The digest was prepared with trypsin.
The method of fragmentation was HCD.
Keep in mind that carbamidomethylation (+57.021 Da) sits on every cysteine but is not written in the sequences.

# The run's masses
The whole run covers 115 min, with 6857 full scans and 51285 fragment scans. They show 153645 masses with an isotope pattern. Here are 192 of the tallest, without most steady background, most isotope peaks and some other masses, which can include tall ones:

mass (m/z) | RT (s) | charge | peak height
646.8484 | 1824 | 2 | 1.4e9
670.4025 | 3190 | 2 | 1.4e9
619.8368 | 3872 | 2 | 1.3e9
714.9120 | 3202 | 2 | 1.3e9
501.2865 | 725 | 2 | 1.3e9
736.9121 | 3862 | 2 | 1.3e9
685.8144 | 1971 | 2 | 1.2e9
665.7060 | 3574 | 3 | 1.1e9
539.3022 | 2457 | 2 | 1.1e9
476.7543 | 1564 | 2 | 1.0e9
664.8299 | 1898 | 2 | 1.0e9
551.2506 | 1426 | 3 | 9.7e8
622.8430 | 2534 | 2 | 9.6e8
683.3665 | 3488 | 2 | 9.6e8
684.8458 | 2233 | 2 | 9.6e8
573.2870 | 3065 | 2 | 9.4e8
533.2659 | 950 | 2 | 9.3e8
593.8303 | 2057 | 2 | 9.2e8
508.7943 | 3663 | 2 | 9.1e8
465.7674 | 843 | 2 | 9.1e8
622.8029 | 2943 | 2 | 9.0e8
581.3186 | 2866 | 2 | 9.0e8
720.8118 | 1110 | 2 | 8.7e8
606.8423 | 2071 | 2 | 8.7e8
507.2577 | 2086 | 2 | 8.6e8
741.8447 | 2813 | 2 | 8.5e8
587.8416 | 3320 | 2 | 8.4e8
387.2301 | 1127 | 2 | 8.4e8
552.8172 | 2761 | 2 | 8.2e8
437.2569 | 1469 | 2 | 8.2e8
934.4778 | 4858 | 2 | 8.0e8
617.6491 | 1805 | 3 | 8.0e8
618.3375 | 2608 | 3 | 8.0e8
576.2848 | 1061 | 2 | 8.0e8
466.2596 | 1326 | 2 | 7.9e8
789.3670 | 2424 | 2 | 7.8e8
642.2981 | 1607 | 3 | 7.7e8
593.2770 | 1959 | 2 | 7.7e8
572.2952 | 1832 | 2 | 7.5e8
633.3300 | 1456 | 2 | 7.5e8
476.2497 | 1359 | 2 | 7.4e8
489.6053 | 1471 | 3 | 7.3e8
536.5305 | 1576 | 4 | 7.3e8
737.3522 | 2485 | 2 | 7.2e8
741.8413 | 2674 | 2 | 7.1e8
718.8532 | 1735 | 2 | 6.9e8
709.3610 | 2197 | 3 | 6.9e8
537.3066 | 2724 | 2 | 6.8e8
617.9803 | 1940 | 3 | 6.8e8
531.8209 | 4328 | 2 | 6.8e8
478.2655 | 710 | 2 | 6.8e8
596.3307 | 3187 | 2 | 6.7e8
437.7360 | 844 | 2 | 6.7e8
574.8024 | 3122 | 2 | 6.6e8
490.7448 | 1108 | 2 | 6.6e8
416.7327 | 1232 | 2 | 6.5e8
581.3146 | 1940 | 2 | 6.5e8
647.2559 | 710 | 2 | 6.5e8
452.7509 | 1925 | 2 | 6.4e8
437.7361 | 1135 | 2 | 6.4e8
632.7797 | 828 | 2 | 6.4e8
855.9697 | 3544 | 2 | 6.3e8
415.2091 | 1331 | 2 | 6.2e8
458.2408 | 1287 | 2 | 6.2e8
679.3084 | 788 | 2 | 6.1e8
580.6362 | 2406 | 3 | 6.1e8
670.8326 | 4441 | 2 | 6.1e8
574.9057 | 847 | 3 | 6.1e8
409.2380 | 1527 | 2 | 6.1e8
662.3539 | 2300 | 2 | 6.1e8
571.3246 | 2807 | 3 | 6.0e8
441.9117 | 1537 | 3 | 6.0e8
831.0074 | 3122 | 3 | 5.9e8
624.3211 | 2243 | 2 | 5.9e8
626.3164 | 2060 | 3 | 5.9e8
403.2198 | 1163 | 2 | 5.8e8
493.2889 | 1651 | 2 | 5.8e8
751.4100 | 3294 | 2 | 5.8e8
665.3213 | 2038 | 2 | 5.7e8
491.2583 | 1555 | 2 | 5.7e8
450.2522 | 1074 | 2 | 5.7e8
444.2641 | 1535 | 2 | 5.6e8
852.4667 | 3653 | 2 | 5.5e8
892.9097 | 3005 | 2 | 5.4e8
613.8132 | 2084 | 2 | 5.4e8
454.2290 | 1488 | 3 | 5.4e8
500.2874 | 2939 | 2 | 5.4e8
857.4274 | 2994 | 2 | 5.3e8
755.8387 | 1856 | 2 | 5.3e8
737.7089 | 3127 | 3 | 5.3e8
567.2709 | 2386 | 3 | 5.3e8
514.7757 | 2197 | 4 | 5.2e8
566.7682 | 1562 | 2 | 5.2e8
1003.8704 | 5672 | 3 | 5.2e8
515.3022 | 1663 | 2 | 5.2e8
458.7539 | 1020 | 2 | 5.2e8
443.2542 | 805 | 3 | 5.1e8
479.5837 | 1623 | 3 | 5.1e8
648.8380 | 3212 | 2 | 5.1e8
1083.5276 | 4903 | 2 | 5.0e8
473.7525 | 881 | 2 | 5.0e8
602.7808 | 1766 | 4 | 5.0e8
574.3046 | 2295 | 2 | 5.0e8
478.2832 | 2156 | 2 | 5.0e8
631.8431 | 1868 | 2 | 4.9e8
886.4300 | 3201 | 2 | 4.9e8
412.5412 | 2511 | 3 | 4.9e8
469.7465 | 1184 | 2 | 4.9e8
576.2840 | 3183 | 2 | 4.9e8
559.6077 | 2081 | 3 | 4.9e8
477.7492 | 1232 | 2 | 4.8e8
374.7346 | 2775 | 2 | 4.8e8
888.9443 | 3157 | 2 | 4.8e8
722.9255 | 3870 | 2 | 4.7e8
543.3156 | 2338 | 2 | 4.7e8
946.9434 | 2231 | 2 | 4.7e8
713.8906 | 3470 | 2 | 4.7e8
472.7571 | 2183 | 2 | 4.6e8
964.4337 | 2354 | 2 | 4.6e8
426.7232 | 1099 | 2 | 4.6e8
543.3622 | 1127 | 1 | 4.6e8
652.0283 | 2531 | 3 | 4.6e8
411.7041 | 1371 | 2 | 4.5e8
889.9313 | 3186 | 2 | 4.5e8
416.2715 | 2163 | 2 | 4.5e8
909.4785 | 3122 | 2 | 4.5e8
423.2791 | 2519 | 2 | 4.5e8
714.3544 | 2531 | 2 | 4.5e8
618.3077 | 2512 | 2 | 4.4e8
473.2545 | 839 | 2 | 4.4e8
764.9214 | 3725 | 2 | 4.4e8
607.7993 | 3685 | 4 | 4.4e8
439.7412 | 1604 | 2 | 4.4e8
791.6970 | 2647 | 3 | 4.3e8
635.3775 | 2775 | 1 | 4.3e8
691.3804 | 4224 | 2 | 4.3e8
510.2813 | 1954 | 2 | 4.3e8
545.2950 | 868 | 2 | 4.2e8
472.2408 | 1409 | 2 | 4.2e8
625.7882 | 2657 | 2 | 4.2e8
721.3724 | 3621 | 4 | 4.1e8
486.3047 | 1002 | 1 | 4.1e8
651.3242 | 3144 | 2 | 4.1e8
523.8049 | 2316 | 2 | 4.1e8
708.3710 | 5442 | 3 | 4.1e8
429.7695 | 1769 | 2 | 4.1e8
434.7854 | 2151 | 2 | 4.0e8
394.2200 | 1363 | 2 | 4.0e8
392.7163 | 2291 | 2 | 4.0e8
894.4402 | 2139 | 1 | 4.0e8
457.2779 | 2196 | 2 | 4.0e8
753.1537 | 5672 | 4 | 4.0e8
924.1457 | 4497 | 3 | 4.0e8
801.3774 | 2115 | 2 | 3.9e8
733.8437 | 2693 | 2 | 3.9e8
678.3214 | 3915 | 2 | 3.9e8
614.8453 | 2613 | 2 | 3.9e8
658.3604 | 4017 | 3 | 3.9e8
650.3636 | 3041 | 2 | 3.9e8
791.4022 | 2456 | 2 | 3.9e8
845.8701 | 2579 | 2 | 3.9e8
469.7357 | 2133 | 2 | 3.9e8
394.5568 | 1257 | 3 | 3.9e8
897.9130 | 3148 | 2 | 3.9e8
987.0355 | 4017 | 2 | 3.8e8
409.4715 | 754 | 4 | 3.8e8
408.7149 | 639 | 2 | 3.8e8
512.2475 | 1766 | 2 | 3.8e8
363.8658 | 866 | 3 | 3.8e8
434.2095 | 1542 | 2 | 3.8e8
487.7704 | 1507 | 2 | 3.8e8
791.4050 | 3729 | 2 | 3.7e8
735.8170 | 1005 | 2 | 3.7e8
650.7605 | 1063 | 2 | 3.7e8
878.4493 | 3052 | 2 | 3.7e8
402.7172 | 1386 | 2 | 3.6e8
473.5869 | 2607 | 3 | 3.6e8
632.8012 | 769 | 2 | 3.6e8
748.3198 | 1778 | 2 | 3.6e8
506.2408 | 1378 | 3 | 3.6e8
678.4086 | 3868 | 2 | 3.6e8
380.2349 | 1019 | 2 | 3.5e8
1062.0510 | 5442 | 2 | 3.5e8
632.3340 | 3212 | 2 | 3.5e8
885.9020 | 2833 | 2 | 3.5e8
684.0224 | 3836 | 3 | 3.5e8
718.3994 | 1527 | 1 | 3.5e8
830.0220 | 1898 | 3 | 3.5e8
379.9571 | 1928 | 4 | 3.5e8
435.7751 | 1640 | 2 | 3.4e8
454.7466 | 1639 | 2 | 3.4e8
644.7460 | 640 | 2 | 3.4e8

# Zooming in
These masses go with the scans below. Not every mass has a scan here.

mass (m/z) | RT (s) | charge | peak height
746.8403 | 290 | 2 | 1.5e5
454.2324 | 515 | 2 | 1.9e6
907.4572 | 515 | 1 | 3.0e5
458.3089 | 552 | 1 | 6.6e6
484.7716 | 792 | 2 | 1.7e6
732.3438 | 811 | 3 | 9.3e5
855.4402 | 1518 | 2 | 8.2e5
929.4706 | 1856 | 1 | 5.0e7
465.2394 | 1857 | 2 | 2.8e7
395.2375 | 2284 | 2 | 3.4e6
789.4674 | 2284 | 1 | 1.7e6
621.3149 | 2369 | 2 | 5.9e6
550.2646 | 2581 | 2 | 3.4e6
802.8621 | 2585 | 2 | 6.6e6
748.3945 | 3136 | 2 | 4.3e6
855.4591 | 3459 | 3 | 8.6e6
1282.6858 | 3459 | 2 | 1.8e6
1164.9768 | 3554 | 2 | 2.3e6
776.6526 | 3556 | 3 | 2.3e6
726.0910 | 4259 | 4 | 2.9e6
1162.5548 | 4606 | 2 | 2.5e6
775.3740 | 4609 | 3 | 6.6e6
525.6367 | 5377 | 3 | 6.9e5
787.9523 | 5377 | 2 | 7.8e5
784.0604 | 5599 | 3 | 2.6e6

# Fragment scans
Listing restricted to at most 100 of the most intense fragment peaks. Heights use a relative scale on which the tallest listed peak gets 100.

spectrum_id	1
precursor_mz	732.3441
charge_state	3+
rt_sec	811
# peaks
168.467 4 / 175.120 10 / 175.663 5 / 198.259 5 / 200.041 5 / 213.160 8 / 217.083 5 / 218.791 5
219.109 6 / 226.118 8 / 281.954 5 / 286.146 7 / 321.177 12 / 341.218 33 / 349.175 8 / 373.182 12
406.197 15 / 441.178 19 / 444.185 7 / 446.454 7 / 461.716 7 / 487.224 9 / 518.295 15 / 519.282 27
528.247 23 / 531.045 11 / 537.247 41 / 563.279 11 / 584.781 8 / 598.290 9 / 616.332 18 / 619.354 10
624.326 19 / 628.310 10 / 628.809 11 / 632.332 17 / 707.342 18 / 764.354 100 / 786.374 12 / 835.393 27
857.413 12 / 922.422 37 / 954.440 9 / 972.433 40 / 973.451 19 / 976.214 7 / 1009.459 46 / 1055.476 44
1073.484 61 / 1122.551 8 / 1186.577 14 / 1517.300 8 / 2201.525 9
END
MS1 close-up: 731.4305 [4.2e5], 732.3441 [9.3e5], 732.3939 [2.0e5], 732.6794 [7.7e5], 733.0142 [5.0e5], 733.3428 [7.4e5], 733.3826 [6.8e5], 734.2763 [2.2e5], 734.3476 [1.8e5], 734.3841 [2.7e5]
Fragment annotation:
  217.083 b2
  226.118 PQ internal
  321.177 y3
  373.182 b3
  461.716 y10++
  528.247 b10-H2O++
  537.247 b10++
  563.279 y5
  584.781 b11-H2O++
  598.290 b5
  628.310 b12-H2O++
  628.809 b12-H2O++ isotope
  707.342 y7
  764.354 y8
  786.374 b7
  835.393 y9
  857.413 b8
  922.422 y10
  954.440 b9-H2O
  972.433 b9
  1009.459 y11
  1055.476 b10-H2O
  1073.484 b10
  1122.551 y12
  1186.577 b11
Proposed peptide: ESRPQTSADTISSAGGSNQSSK (0.99)

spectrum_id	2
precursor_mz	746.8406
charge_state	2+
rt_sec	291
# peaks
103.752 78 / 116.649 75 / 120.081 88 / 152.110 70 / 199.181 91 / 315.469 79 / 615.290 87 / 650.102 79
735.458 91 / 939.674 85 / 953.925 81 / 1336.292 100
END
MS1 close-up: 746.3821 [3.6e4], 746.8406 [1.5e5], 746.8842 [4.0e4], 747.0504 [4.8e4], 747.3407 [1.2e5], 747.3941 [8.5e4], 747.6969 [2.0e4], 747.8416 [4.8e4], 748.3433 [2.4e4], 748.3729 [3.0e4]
Fragment annotation: no ion series assigned
Proposed peptide: none found

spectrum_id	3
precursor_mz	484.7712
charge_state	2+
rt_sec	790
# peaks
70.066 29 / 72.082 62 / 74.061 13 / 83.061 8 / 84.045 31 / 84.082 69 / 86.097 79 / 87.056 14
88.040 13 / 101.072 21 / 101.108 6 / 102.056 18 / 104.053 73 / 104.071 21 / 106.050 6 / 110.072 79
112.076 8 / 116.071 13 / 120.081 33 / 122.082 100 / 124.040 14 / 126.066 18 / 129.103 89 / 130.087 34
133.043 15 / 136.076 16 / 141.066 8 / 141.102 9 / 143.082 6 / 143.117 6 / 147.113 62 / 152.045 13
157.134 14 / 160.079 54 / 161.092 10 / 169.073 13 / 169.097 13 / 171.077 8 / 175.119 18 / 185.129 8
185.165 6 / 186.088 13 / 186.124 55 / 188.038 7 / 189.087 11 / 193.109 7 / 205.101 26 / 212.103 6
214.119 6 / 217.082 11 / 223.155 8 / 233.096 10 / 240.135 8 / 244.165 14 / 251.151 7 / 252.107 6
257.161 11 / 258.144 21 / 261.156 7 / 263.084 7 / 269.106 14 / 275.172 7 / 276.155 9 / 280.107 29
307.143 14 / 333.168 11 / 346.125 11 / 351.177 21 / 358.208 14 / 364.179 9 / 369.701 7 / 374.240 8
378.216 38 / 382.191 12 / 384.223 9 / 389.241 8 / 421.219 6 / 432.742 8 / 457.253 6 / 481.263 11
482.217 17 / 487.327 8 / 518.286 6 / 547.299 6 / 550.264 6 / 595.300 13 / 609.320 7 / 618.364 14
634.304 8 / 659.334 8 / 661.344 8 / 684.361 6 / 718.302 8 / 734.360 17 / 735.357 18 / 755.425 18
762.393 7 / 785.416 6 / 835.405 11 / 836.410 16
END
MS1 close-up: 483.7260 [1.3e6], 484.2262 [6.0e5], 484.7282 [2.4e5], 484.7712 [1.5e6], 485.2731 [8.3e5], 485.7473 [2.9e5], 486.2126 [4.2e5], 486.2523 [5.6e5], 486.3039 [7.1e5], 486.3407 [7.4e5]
Fragment annotation:
  72.082 imm. V
  84.045 imm. Q-NH3
  84.082 imm. K-NH3
  86.097 imm. L/I
  87.056 a1
  101.072 imm. Q
  101.108 imm. K
  104.053 imm. M
  110.072 imm. H
  129.103 y1-H2O
  130.087 y1-NH3
  147.113 y1
  186.124 a2
  214.119 b2
  233.096 b4-NH3++
  244.165 y4++
  257.161 y2-H2O
  258.144 y2-NH3
  275.172 y2
  333.168 b3-H2O
  351.177 b3
  369.701 y6-NH3++
  374.240 y3
  378.216 y6++
  382.191 HMI internal
  481.263 VHMI internal
  482.217 b4
  487.327 y4
  595.300 b5
  618.364 y5
  755.425 y6
Proposed peptide: NVHMIVQK (0.99)

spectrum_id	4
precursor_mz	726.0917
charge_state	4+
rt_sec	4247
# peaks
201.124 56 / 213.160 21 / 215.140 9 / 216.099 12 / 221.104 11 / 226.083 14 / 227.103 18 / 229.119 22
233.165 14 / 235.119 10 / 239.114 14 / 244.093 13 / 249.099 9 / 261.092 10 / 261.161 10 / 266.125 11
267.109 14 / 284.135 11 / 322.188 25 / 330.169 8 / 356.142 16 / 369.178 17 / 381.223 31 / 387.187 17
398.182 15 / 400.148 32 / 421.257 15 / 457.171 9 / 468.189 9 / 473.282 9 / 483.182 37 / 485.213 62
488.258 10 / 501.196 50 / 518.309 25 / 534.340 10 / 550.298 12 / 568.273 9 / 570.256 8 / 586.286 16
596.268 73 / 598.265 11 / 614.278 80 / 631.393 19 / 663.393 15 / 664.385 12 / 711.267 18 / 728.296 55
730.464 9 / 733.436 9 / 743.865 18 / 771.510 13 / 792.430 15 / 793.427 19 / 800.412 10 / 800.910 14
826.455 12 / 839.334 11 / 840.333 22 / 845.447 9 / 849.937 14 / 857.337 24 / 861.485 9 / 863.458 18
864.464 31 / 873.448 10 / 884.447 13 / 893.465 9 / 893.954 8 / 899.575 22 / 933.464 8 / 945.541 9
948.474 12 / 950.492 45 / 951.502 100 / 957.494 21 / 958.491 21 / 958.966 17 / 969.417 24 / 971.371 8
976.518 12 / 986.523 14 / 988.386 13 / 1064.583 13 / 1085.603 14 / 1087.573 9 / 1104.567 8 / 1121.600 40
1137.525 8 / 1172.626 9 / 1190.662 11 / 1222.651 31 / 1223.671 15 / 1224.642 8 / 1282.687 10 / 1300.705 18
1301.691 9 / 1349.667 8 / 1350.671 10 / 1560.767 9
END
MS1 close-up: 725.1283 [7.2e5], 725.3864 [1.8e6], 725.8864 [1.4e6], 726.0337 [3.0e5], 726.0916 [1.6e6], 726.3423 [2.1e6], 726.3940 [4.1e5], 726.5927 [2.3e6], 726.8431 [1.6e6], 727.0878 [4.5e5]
Fragment annotation:
  266.125 y2-H2O
  267.109 y2-NH3
  284.135 y2
  322.188 LAH internal
  356.142 y6-NH3++
  398.182 y3
  400.148 b3
  421.257 VLAH internal
  468.189 y4-NH3
  483.182 b4-H2O
  485.213 y4
  501.196 b4
  518.309 PVLAH internal
  586.286 a5
  596.268 b5-H2O
  614.278 b5
  631.393 PVLAHI internal
  711.267 y6-NH3
  728.296 y6
  743.865 b13++
  800.412 b14++
  800.910 b14++ isotope
  839.334 y7-H2O
  849.937 b15++
  857.337 y7
  884.447 b16-H2O++
  893.465 b16++
  948.474 b17-H2O++
  957.494 b17++
  969.417 b8
  971.371 y8-NH3
  988.386 y8
  1349.667 b12
  1350.671 b12 isotope
Proposed peptide: MMHTIPEEPVLAHIVSQMENESNQH (0.99)

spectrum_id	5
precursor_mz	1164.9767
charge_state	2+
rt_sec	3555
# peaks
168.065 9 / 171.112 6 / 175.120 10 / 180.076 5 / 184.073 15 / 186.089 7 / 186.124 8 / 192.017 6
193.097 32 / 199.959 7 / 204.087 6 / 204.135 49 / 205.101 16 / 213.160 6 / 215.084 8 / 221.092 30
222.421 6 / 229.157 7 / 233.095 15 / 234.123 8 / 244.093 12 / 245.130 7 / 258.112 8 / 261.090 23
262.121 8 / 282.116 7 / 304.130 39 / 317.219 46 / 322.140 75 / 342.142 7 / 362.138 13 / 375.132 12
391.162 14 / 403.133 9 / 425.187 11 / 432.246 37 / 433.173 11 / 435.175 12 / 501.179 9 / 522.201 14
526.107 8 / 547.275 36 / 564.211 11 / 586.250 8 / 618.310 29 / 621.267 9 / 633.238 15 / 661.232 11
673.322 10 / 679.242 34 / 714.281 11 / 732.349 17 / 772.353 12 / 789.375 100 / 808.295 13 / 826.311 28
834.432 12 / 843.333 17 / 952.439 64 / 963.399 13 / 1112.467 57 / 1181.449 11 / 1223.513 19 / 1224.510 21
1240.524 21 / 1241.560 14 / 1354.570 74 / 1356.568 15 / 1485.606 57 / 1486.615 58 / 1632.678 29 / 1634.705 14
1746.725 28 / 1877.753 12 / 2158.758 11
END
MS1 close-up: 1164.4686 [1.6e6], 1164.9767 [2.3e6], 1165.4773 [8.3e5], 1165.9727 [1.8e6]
Fragment annotation:
  171.112 LG internal
  186.089 NA internal
  186.124 y2-H2O
  193.097 a2
  204.135 y2
  205.101 TM-CO internal
  215.084 TM-H2O internal
  221.092 b2
  233.095 TM internal
  234.123 NF-CO internal
  244.093 EN internal
  261.090 ME internal
  262.121 NF internal
  304.130 b3-H2O
  317.219 y3
  322.140 b3
  362.138 TME internal
  375.132 MEN internal
  391.162 ENF internal
  432.246 y4
  435.175 b4-H2O
  522.201 MENF internal
  547.275 y5
  564.211 b5-H2O
  618.310 y6
  679.242 b6-NH3
  732.349 y7
  772.353 y8-NH3
  789.375 y8
  826.311 b7-NH3
  843.333 b7
  952.439 y9
  1112.467 y10
  1223.513 y11-NH3
  1224.510 y11-NH3 isotope
  1240.524 y11
  1354.570 y12
  1485.606 y13
  1486.615 y13 isotope
  1632.678 y14
  1746.725 y15
Proposed peptide: GYTMENFMNQCYGNADDLGK with an M+1 precursor (0.99)

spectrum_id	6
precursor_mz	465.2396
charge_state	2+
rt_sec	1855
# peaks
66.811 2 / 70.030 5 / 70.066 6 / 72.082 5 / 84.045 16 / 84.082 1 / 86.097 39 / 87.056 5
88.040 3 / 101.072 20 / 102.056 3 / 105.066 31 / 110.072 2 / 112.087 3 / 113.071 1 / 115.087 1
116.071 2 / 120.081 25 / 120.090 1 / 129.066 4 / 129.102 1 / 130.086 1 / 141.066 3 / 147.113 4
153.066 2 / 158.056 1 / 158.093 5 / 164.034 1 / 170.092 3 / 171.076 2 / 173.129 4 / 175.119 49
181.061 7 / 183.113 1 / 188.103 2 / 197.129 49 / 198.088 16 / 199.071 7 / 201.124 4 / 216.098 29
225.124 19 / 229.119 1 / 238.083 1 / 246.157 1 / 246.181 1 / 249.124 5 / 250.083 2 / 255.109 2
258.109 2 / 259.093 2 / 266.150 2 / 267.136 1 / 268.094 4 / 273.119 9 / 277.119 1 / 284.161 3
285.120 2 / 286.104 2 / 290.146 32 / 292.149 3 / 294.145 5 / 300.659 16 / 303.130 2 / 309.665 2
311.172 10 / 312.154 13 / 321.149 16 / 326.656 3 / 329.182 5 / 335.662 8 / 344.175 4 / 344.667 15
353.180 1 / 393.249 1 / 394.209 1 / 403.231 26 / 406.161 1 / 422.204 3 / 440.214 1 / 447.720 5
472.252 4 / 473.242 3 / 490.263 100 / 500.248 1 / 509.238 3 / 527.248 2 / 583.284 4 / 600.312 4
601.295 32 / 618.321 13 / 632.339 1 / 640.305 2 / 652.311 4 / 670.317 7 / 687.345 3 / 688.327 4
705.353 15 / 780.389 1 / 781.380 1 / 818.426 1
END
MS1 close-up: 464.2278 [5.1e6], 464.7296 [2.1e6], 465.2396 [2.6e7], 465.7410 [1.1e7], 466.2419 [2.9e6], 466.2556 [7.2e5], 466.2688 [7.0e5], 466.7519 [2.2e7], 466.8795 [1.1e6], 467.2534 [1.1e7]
Fragment annotation:
  84.045 a1
  86.097 imm. L/I
  88.040 imm. D
  101.072 imm. Q
  112.087 imm. R-NH3
  158.093 y1-NH3
  173.129 LS-CO internal
  175.119 y1
  183.113 LS-H2O internal
  188.103 SQ-CO internal
  197.129 a2
  198.088 SQ-H2O internal
  201.124 LS internal
  216.098 SQ internal
  225.124 b2
  229.119 LD internal
  273.119 y2-NH3
  284.161 a3
  285.120 SQS-H2O internal
  290.146 y2
  294.145 b3-H2O
  300.659 y5-H2O++
  303.130 SQS internal
  309.665 y5++
  311.172 LSQ-H2O internal
  312.154 b3
  329.182 LSQ internal
  344.175 y6-H2O++
  344.667 y6-NH3++
  353.180 y6++
  403.231 y3
  422.204 b4-H2O
  440.214 b4
  472.252 y4-H2O
  490.263 y4
  509.238 b5-H2O
  527.248 b5
  600.312 y5-H2O
  601.295 y5-NH3
  618.321 y5
  687.345 y6-H2O
  688.327 y6-NH3
  705.353 y6
Proposed peptide: [Gln->pyro-Glu]-QLSQSLDR (0.99)

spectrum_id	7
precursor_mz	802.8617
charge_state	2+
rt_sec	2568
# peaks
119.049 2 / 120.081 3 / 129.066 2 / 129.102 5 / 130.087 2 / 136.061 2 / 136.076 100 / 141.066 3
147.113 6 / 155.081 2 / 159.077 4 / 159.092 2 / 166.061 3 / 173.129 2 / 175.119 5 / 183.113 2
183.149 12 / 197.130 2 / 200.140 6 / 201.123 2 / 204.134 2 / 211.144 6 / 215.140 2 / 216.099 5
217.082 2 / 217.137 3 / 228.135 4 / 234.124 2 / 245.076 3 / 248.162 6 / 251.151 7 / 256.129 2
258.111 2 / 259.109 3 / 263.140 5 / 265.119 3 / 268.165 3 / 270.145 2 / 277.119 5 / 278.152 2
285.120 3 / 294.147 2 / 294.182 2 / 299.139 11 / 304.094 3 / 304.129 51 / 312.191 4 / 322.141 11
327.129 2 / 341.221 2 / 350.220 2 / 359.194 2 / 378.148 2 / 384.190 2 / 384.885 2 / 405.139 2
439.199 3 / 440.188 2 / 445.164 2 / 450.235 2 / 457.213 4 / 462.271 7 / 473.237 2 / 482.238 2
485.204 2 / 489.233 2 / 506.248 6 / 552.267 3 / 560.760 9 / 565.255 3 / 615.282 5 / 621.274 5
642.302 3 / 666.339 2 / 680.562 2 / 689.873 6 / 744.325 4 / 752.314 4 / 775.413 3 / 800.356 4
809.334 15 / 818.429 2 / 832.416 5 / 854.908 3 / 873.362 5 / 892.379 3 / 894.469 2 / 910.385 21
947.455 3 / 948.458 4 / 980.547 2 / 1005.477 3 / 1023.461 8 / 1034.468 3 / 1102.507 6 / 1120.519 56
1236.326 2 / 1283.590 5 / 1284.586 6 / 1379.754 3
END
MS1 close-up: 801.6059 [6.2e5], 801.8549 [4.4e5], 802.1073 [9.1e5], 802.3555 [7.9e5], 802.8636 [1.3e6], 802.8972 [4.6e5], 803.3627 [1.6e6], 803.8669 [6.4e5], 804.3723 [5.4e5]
Fragment annotation:
  129.102 y1-H2O
  130.087 y1-NH3
  136.076 imm. Y
  141.066 b2-H2O
  147.113 y1
  159.077 b2
  183.149 PL-CO internal
  197.130 LT-H2O internal
  211.144 PL internal
  215.140 LT internal
  217.082 DE-CO internal
  245.076 DE internal
  248.162 y2
  265.119 TY internal
  294.147 a3
  294.182 PLT-H2O internal
  304.094 GMD internal
  304.129 b3-H2O
  312.191 PLT internal
  322.141 b3
  359.194 y3-H2O
  485.204 b4
  506.248 y4
  560.760 y10++
  615.282 PLTGMD internal
  621.274 y5
  642.302 y11++
  752.314 y6
  809.334 y7
  892.379 y8-H2O
  910.385 y8
  1023.461 y9
  1102.507 y10-H2O
  1120.519 y10
  1283.590 y11
  1284.586 y11 isotope
Proposed peptide: GTYYPLTGMDEETK (0.99)

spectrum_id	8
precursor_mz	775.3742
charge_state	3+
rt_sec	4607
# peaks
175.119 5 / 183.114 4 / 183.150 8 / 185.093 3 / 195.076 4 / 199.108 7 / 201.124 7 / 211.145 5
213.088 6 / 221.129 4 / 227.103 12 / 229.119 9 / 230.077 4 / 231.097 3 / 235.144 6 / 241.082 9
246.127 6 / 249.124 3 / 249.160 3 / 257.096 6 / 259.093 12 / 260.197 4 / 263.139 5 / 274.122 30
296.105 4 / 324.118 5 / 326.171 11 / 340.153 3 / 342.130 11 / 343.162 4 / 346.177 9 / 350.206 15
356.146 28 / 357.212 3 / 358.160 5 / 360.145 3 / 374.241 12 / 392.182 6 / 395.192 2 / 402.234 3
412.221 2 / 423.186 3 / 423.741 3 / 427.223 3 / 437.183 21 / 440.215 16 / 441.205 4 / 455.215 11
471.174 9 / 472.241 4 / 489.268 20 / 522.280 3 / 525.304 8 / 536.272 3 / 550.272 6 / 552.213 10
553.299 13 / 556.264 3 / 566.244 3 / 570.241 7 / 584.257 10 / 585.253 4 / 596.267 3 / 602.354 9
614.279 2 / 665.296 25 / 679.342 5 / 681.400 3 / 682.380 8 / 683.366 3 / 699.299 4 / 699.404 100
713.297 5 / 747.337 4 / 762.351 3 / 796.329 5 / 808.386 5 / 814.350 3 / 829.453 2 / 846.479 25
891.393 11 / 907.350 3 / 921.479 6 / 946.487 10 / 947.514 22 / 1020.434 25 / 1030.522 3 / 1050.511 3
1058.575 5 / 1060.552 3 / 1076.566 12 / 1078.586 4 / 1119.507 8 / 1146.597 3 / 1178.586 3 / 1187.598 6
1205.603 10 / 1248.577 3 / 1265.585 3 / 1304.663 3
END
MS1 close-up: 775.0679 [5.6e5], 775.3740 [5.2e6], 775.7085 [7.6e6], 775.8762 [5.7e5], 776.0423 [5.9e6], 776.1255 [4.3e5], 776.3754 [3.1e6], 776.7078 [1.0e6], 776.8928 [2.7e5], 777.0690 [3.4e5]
Fragment annotation:
  183.150 PI-CO internal
  185.093 DP-CO internal
  199.108 PE-CO internal
  201.124 LD-CO internal
  211.145 PI internal
  213.088 DP internal
  221.129 TF-CO internal
  227.103 PE internal
  229.119 LD internal
  230.077 DN internal
  231.097 ET internal
  241.082 EE-H2O internal
  246.127 a2
  249.124 TF internal
  259.093 EE internal
  260.197 y2
  274.122 b2
  324.118 DPE-H2O internal
  326.171 LDP internal
  340.153 EEV-H2O internal
  342.130 DPE internal
  343.162 IDN internal
  346.177 TFP internal
  350.206 y6++
  356.146 PEE internal
  357.212 y3-NH3
  358.160 EEV internal
  374.241 y3
  392.182 YLD internal
  423.741 y7++
  437.183 b3
  440.215 PIDN internal
  455.215 LDPE internal
  471.174 DPEE internal
  472.241 y4-NH3
  489.268 y4
  550.272 b4
  552.213 CYLD internal
  553.299 PIDNL internal
  584.257 PEEVE internal
  602.354 y5
  665.296 b5
  681.400 y6-H2O
  682.380 y6-NH3
  699.404 y6
  713.297 PEEVEE internal
  762.351 b6
  829.453 y7-NH3
  846.479 y7
  891.393 b7
  947.514 y8
  1020.434 b8
  1076.566 y9
  1119.507 b9
  1187.598 y10-H2O
  1205.603 y10
  1304.663 y11
Proposed peptide: LCYLDPEEVEETFPIDNLK (0.99)

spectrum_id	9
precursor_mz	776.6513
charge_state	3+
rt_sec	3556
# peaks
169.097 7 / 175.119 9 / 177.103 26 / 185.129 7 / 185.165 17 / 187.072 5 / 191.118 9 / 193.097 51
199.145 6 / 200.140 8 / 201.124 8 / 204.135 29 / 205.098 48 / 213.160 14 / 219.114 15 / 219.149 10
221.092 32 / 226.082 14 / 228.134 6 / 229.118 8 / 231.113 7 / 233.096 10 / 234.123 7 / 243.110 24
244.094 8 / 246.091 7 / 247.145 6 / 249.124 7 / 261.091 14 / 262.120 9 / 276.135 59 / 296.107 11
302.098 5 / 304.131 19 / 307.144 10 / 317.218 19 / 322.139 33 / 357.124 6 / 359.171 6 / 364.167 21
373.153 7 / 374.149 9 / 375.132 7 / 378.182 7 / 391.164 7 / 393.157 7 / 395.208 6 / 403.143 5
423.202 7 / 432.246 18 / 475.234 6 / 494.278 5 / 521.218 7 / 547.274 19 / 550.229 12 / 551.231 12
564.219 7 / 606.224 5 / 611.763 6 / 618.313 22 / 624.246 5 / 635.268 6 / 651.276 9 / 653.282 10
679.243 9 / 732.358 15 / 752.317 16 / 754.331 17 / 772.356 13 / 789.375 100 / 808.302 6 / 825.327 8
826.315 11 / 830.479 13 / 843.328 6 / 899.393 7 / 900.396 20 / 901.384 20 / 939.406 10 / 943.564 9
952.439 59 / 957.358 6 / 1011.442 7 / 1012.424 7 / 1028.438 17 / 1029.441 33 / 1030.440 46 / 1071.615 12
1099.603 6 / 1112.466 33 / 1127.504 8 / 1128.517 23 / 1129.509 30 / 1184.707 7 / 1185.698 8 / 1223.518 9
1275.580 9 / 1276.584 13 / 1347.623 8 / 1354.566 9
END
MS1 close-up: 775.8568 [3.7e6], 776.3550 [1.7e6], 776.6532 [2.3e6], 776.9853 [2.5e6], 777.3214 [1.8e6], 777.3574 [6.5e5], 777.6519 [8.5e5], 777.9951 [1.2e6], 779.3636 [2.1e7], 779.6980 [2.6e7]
Fragment annotation:
  193.097 a2
  204.135 y2
  221.092 b2
  243.110 GNA internal
  302.098 ADD internal
  304.131 b3-H2O
  317.218 y3
  322.139 b3
  357.124 MEN-H2O internal
  373.153 ENF-H2O internal
  374.149 MNQ internal
  375.132 MEN internal
  391.164 ENF internal
  393.157 NFM internal
  403.143 NQC internal
  432.246 y4
  521.218 FMNQ internal
  547.274 y5
  564.219 b5-H2O
  611.763 y11-H2O++
  618.313 y6
  679.243 b6-NH3
  732.358 y7
  772.356 y8-NH3
  789.375 y8
  825.327 b7-H2O
  826.315 b7-NH3
  843.328 b7
  952.439 y9
  957.358 b8-NH3
  1112.466 y10
  1223.518 y11-NH3
  1354.566 y12
Proposed peptide: GYTMENFMNQCYGNADDLGK (0.99)

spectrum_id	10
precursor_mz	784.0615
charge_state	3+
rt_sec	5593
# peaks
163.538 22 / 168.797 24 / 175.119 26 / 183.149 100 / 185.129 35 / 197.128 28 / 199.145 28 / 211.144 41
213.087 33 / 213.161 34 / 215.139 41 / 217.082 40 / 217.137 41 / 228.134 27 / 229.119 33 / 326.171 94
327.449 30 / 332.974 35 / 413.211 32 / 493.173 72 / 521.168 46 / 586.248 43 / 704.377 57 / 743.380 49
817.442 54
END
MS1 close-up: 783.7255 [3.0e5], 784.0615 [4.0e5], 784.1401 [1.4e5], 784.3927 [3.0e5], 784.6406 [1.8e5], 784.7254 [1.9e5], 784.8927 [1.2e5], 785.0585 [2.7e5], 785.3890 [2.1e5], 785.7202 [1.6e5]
Fragment annotation: no ion series assigned
Proposed peptide: not identified

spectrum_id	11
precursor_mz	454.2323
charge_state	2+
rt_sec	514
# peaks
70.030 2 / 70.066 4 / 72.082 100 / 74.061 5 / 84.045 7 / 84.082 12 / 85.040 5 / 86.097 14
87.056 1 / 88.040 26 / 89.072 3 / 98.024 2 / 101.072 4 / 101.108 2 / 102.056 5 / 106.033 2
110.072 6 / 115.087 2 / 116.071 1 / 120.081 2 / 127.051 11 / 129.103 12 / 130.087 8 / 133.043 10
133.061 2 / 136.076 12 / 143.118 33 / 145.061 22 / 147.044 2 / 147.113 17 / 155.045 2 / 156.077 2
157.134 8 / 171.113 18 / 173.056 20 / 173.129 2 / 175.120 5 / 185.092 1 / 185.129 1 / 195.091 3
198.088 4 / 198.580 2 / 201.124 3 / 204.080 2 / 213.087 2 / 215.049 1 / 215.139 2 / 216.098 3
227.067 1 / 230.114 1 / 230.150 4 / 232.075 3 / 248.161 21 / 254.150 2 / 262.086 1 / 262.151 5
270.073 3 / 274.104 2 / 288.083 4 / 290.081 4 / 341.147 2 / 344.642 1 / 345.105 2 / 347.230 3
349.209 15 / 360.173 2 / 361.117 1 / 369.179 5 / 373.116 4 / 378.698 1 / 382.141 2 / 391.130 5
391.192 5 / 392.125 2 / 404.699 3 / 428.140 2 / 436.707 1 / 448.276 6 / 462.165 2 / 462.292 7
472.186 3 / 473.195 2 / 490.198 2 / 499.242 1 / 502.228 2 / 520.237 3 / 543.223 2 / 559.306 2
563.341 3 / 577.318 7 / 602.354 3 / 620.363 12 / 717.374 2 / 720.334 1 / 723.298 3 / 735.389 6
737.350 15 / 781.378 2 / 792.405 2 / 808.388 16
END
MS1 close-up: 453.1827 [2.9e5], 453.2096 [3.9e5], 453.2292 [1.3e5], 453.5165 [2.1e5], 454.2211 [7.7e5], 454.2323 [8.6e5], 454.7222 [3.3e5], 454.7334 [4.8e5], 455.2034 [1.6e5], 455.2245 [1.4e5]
Fragment annotation:
  72.082 imm. V
  74.061 imm. T
  84.045 imm. E-H2O
  84.082 imm. K-NH3
  101.108 imm. K
  102.056 imm. E
  129.103 y1-H2O
  130.087 y1-NH3
  133.043 imm. C(cam)
  143.118 a2
  147.113 y1
  171.113 b2
  173.129 TV-CO internal
  201.124 TV internal
  204.080 AC-CO internal
  230.150 y2-H2O
  232.075 AC internal
  248.161 y2
  262.086 CE-CO internal
  290.081 CE internal
  347.230 y3
  360.173 y6-H2O++
  361.117 ACE internal
  369.179 y6++
  373.116 CET-H2O internal
  391.130 CET internal
  404.699 y7++
  448.276 y4
  462.165 ACET internal
  490.198 CETV internal
  543.223 b5-H2O
  559.306 y5-H2O
  577.318 y5
  737.350 y6
  808.388 y7
Proposed peptide: VACETVTK (0.99)
Likely interfering peptide: DGDGTITTK, charge 2, m/z 454.22; its peaks: b2 173.056, b3 288.083, b4 345.105, y3 349.209, y4 462.292, y5 563.341, y6 620.363, y7 735.389

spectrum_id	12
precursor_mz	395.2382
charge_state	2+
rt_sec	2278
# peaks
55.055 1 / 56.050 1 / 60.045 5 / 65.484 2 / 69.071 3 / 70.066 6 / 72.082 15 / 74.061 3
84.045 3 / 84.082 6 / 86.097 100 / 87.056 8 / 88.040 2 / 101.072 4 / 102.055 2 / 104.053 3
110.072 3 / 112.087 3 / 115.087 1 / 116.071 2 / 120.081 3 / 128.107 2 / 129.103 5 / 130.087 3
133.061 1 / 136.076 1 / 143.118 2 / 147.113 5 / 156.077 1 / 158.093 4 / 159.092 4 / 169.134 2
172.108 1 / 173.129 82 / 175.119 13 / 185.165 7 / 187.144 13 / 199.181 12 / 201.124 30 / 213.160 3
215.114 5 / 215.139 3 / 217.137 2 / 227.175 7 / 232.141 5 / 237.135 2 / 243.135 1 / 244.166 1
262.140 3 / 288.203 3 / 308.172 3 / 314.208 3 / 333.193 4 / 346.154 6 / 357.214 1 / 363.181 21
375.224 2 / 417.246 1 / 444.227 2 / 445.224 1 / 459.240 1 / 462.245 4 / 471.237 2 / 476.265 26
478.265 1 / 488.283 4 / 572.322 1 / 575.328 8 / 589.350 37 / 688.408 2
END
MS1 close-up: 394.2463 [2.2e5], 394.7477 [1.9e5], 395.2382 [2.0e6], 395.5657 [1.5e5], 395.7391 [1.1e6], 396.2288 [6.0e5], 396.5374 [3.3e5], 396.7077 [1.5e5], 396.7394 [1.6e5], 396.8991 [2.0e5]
Fragment annotation:
  60.045 a1
  86.097 imm. L/I
  104.053 imm. M
  112.087 imm. R-NH3
  158.093 y1-NH3
  173.129 a2
  175.119 y1
  199.181 LL-CO internal
  201.124 b2
  215.114 y2-NH3
  227.175 LL internal
  232.141 y2
  314.208 b3
  346.154 y3-NH3
  363.181 y3
  459.240 y4-NH3
  476.265 y4
  572.322 y5-NH3
  589.350 y5
Proposed peptide: SLLIMGR (0.99)

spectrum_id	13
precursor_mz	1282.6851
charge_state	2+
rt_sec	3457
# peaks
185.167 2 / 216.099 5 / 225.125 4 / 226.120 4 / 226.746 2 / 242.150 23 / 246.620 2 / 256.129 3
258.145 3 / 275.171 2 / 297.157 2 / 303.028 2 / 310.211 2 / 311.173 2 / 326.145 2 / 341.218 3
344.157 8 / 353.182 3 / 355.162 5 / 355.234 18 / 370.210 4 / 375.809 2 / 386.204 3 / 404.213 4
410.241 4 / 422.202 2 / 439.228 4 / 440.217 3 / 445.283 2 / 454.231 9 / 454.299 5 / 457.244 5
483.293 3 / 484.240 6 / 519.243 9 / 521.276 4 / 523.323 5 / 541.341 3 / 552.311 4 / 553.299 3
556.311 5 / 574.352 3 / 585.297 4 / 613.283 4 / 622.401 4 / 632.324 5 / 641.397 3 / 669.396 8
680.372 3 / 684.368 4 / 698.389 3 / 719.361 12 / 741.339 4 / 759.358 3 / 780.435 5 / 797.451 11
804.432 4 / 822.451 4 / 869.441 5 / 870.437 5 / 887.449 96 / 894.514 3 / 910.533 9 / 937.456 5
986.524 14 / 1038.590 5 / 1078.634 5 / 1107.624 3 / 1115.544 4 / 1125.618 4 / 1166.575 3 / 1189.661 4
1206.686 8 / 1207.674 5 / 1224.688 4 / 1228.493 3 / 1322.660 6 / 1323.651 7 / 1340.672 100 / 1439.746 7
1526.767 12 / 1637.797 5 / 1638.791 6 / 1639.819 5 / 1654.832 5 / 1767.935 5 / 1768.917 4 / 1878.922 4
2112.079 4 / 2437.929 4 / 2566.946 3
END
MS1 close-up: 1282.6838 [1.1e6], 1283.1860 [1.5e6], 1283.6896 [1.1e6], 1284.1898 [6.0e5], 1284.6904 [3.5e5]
Fragment annotation:
  216.099 SQ internal
  225.125 b2-NH3
  226.120 PQ internal
  242.150 b2
  256.129 PAS internal
  258.145 y2-NH3
  275.171 y2
  326.145 SQQ-H2O internal
  341.218 QLV internal
  344.157 SQQ internal
  355.162 PQE internal
  355.234 b3
  370.210 QQL internal
  386.204 y3-H2O
  404.213 y3
  454.231 VPQE internal
  454.299 b4
  457.244 SQQL internal
  484.240 PASLD internal
  519.243 y4
  523.323 b5-H2O
  541.341 b5
  613.283 PASLDE internal
  632.324 y5
  641.397 a6
  669.396 b6
  719.361 y6
  780.435 b7-NH3
  797.451 b7
  869.441 y8-H2O
  870.437 y8-NH3
  887.449 y8
  910.533 b8
  986.524 y9
  1038.590 b9
  1107.624 b10-H2O
  1115.544 y10
  1125.618 b10
  1206.686 b11-H2O
  1207.674 b11-NH3
  1224.688 b11
  1322.660 y12-H2O
  1323.651 y12-NH3
  1340.672 y12
  1439.746 y13
  1526.767 y14
  1637.797 y15-NH3
  1638.791 y15-NH3 isotope
  1654.832 y15
  1767.935 y16
  1878.922 y17-NH3
Proposed peptide: LQLVSQQLQSVPQEVPASLDEQK (0.99)

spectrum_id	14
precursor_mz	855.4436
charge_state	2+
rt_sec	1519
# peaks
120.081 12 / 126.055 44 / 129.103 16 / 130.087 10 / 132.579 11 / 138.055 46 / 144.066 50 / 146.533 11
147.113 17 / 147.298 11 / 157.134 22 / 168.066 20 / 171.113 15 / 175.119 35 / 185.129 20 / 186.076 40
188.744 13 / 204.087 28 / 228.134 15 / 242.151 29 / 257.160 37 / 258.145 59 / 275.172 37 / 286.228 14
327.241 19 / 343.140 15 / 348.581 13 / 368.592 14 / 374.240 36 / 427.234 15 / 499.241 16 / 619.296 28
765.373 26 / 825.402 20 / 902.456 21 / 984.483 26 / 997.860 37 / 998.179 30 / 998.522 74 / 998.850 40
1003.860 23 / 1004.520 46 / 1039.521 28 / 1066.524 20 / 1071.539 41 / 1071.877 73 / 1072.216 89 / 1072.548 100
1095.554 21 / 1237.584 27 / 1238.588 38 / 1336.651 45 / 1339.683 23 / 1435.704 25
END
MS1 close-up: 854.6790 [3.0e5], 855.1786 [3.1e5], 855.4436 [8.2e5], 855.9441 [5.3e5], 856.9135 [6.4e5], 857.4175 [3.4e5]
Fragment annotation:
  129.103 y1-H2O
  130.087 y1-NH3
  147.113 y1
  157.134 a2
  185.129 b2
  242.151 b3
  257.160 y2-H2O
  258.145 y2-NH3
  275.172 y2
  374.240 y3
  619.296 b12++
  902.456 y8
  1039.521 y9
  1237.584 b12
  1238.588 b12 isotope
  1336.651 b13
Proposed peptide: ALGLNTTHDNAEVVQK (0.99)

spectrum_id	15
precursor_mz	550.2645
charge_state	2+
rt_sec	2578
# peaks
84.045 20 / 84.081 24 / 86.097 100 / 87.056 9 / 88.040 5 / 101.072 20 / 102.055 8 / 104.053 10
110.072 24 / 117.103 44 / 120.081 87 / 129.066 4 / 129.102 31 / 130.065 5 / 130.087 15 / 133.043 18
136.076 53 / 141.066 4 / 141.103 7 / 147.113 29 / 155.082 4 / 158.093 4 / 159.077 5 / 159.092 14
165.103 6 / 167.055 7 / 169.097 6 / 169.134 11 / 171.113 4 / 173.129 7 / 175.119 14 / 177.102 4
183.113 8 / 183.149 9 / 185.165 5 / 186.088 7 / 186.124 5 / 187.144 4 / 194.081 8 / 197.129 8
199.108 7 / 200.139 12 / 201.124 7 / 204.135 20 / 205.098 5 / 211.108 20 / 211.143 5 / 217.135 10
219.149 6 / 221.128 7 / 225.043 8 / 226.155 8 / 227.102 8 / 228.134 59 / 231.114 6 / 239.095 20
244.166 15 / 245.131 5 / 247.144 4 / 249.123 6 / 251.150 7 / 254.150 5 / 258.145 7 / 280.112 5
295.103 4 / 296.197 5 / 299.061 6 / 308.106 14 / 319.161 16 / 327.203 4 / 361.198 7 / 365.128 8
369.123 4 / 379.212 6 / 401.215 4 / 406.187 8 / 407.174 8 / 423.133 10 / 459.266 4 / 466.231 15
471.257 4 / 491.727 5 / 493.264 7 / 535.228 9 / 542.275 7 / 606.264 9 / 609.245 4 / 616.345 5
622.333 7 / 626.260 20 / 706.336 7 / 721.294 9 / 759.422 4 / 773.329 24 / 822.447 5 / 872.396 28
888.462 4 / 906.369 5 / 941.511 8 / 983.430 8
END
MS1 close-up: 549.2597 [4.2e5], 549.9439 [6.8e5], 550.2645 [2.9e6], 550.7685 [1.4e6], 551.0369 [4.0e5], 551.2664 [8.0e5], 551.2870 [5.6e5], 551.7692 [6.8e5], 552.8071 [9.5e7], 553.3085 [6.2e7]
Fragment annotation:
  84.045 imm. Q-NH3
  84.081 imm. K-NH3
  88.040 imm. D
  101.072 imm. Q
  120.081 imm. F
  129.102 y1-H2O
  130.087 y1-NH3
  133.043 imm. C(cam)
  147.113 y1
  186.124 y2-H2O
  200.139 a2
  204.135 y2
  211.108 b2-NH3
  228.134 b2
  319.161 y3
  327.203 b3
  407.174 VFC internal
  423.133 CFD internal
  466.231 y4
  491.727 y8-H2O++
  626.260 y5
  773.329 y6
  872.396 y7
  983.430 y8-NH3
Proposed peptide: VQVFCFDGK (0.99)

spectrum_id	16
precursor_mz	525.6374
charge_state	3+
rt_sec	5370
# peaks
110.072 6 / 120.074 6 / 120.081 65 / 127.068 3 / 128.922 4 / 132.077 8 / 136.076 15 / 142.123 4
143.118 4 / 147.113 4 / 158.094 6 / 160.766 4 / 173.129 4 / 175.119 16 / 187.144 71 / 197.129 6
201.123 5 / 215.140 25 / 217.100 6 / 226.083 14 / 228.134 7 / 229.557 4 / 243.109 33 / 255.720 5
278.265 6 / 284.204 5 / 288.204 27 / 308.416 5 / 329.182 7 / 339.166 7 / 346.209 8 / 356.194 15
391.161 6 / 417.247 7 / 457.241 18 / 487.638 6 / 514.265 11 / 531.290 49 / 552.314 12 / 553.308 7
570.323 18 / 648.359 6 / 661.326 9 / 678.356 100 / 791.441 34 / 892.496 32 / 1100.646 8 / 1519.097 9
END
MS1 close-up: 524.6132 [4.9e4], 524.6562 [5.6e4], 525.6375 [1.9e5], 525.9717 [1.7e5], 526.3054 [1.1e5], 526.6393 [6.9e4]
Fragment annotation:
  120.081 imm. F
  158.094 y1-NH3
  175.119 y1
  187.144 a2
  197.129 b2-H2O
  215.140 b2
  228.134 LN internal
  243.109 NQ internal
  288.204 y2
  329.182 b3
  356.194 LNQ internal
  391.161 FNE internal
  417.247 y3
  457.241 b4
  514.265 y4-NH3
  531.290 y4
  552.314 b5-H2O
  570.323 b5
  661.326 y5-NH3
  678.356 y5
  791.441 y6
  892.496 y7
  1100.646 y9-H2O
Proposed peptide: TLNQLLTIFNELR (0.99)

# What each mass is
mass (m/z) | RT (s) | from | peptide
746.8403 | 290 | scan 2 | unassigned
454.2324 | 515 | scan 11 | VACETVTK
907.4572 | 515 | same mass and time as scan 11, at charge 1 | VACETVTK
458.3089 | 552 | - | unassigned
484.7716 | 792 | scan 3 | NVHMIVQK
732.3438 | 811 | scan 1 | ESRPQTSADTISSAGGSNQSSK
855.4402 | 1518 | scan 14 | ALGLNTTHDNAEVVQK
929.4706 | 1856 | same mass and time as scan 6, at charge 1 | [Gln->pyro-Glu]-QLSQSLDR
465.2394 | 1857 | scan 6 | [Gln->pyro-Glu]-QLSQSLDR
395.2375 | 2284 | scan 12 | SLLIMGR
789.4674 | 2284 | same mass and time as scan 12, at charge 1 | SLLIMGR
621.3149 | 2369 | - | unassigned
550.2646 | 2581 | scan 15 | VQVFCFDGK
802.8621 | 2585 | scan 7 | GTYYPLTGMDEETK
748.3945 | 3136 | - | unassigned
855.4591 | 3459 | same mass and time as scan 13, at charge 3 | LQLVSQQLQSVPQEVPASLDEQK
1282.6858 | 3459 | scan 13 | LQLVSQQLQSVPQEVPASLDEQK
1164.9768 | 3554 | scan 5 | GYTMENFMNQCYGNADDLGK with an M+1 precursor
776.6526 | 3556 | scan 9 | GYTMENFMNQCYGNADDLGK
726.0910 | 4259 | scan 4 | MMHTIPEEPVLAHIVSQMENESNQH
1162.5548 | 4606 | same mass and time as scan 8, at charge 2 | LCYLDPEEVEETFPIDNLK
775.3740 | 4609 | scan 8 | LCYLDPEEVEETFPIDNLK
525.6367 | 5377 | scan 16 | TLNQLLTIFNELR
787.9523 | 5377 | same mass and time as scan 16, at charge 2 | TLNQLLTIFNELR
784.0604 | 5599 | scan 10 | unassigned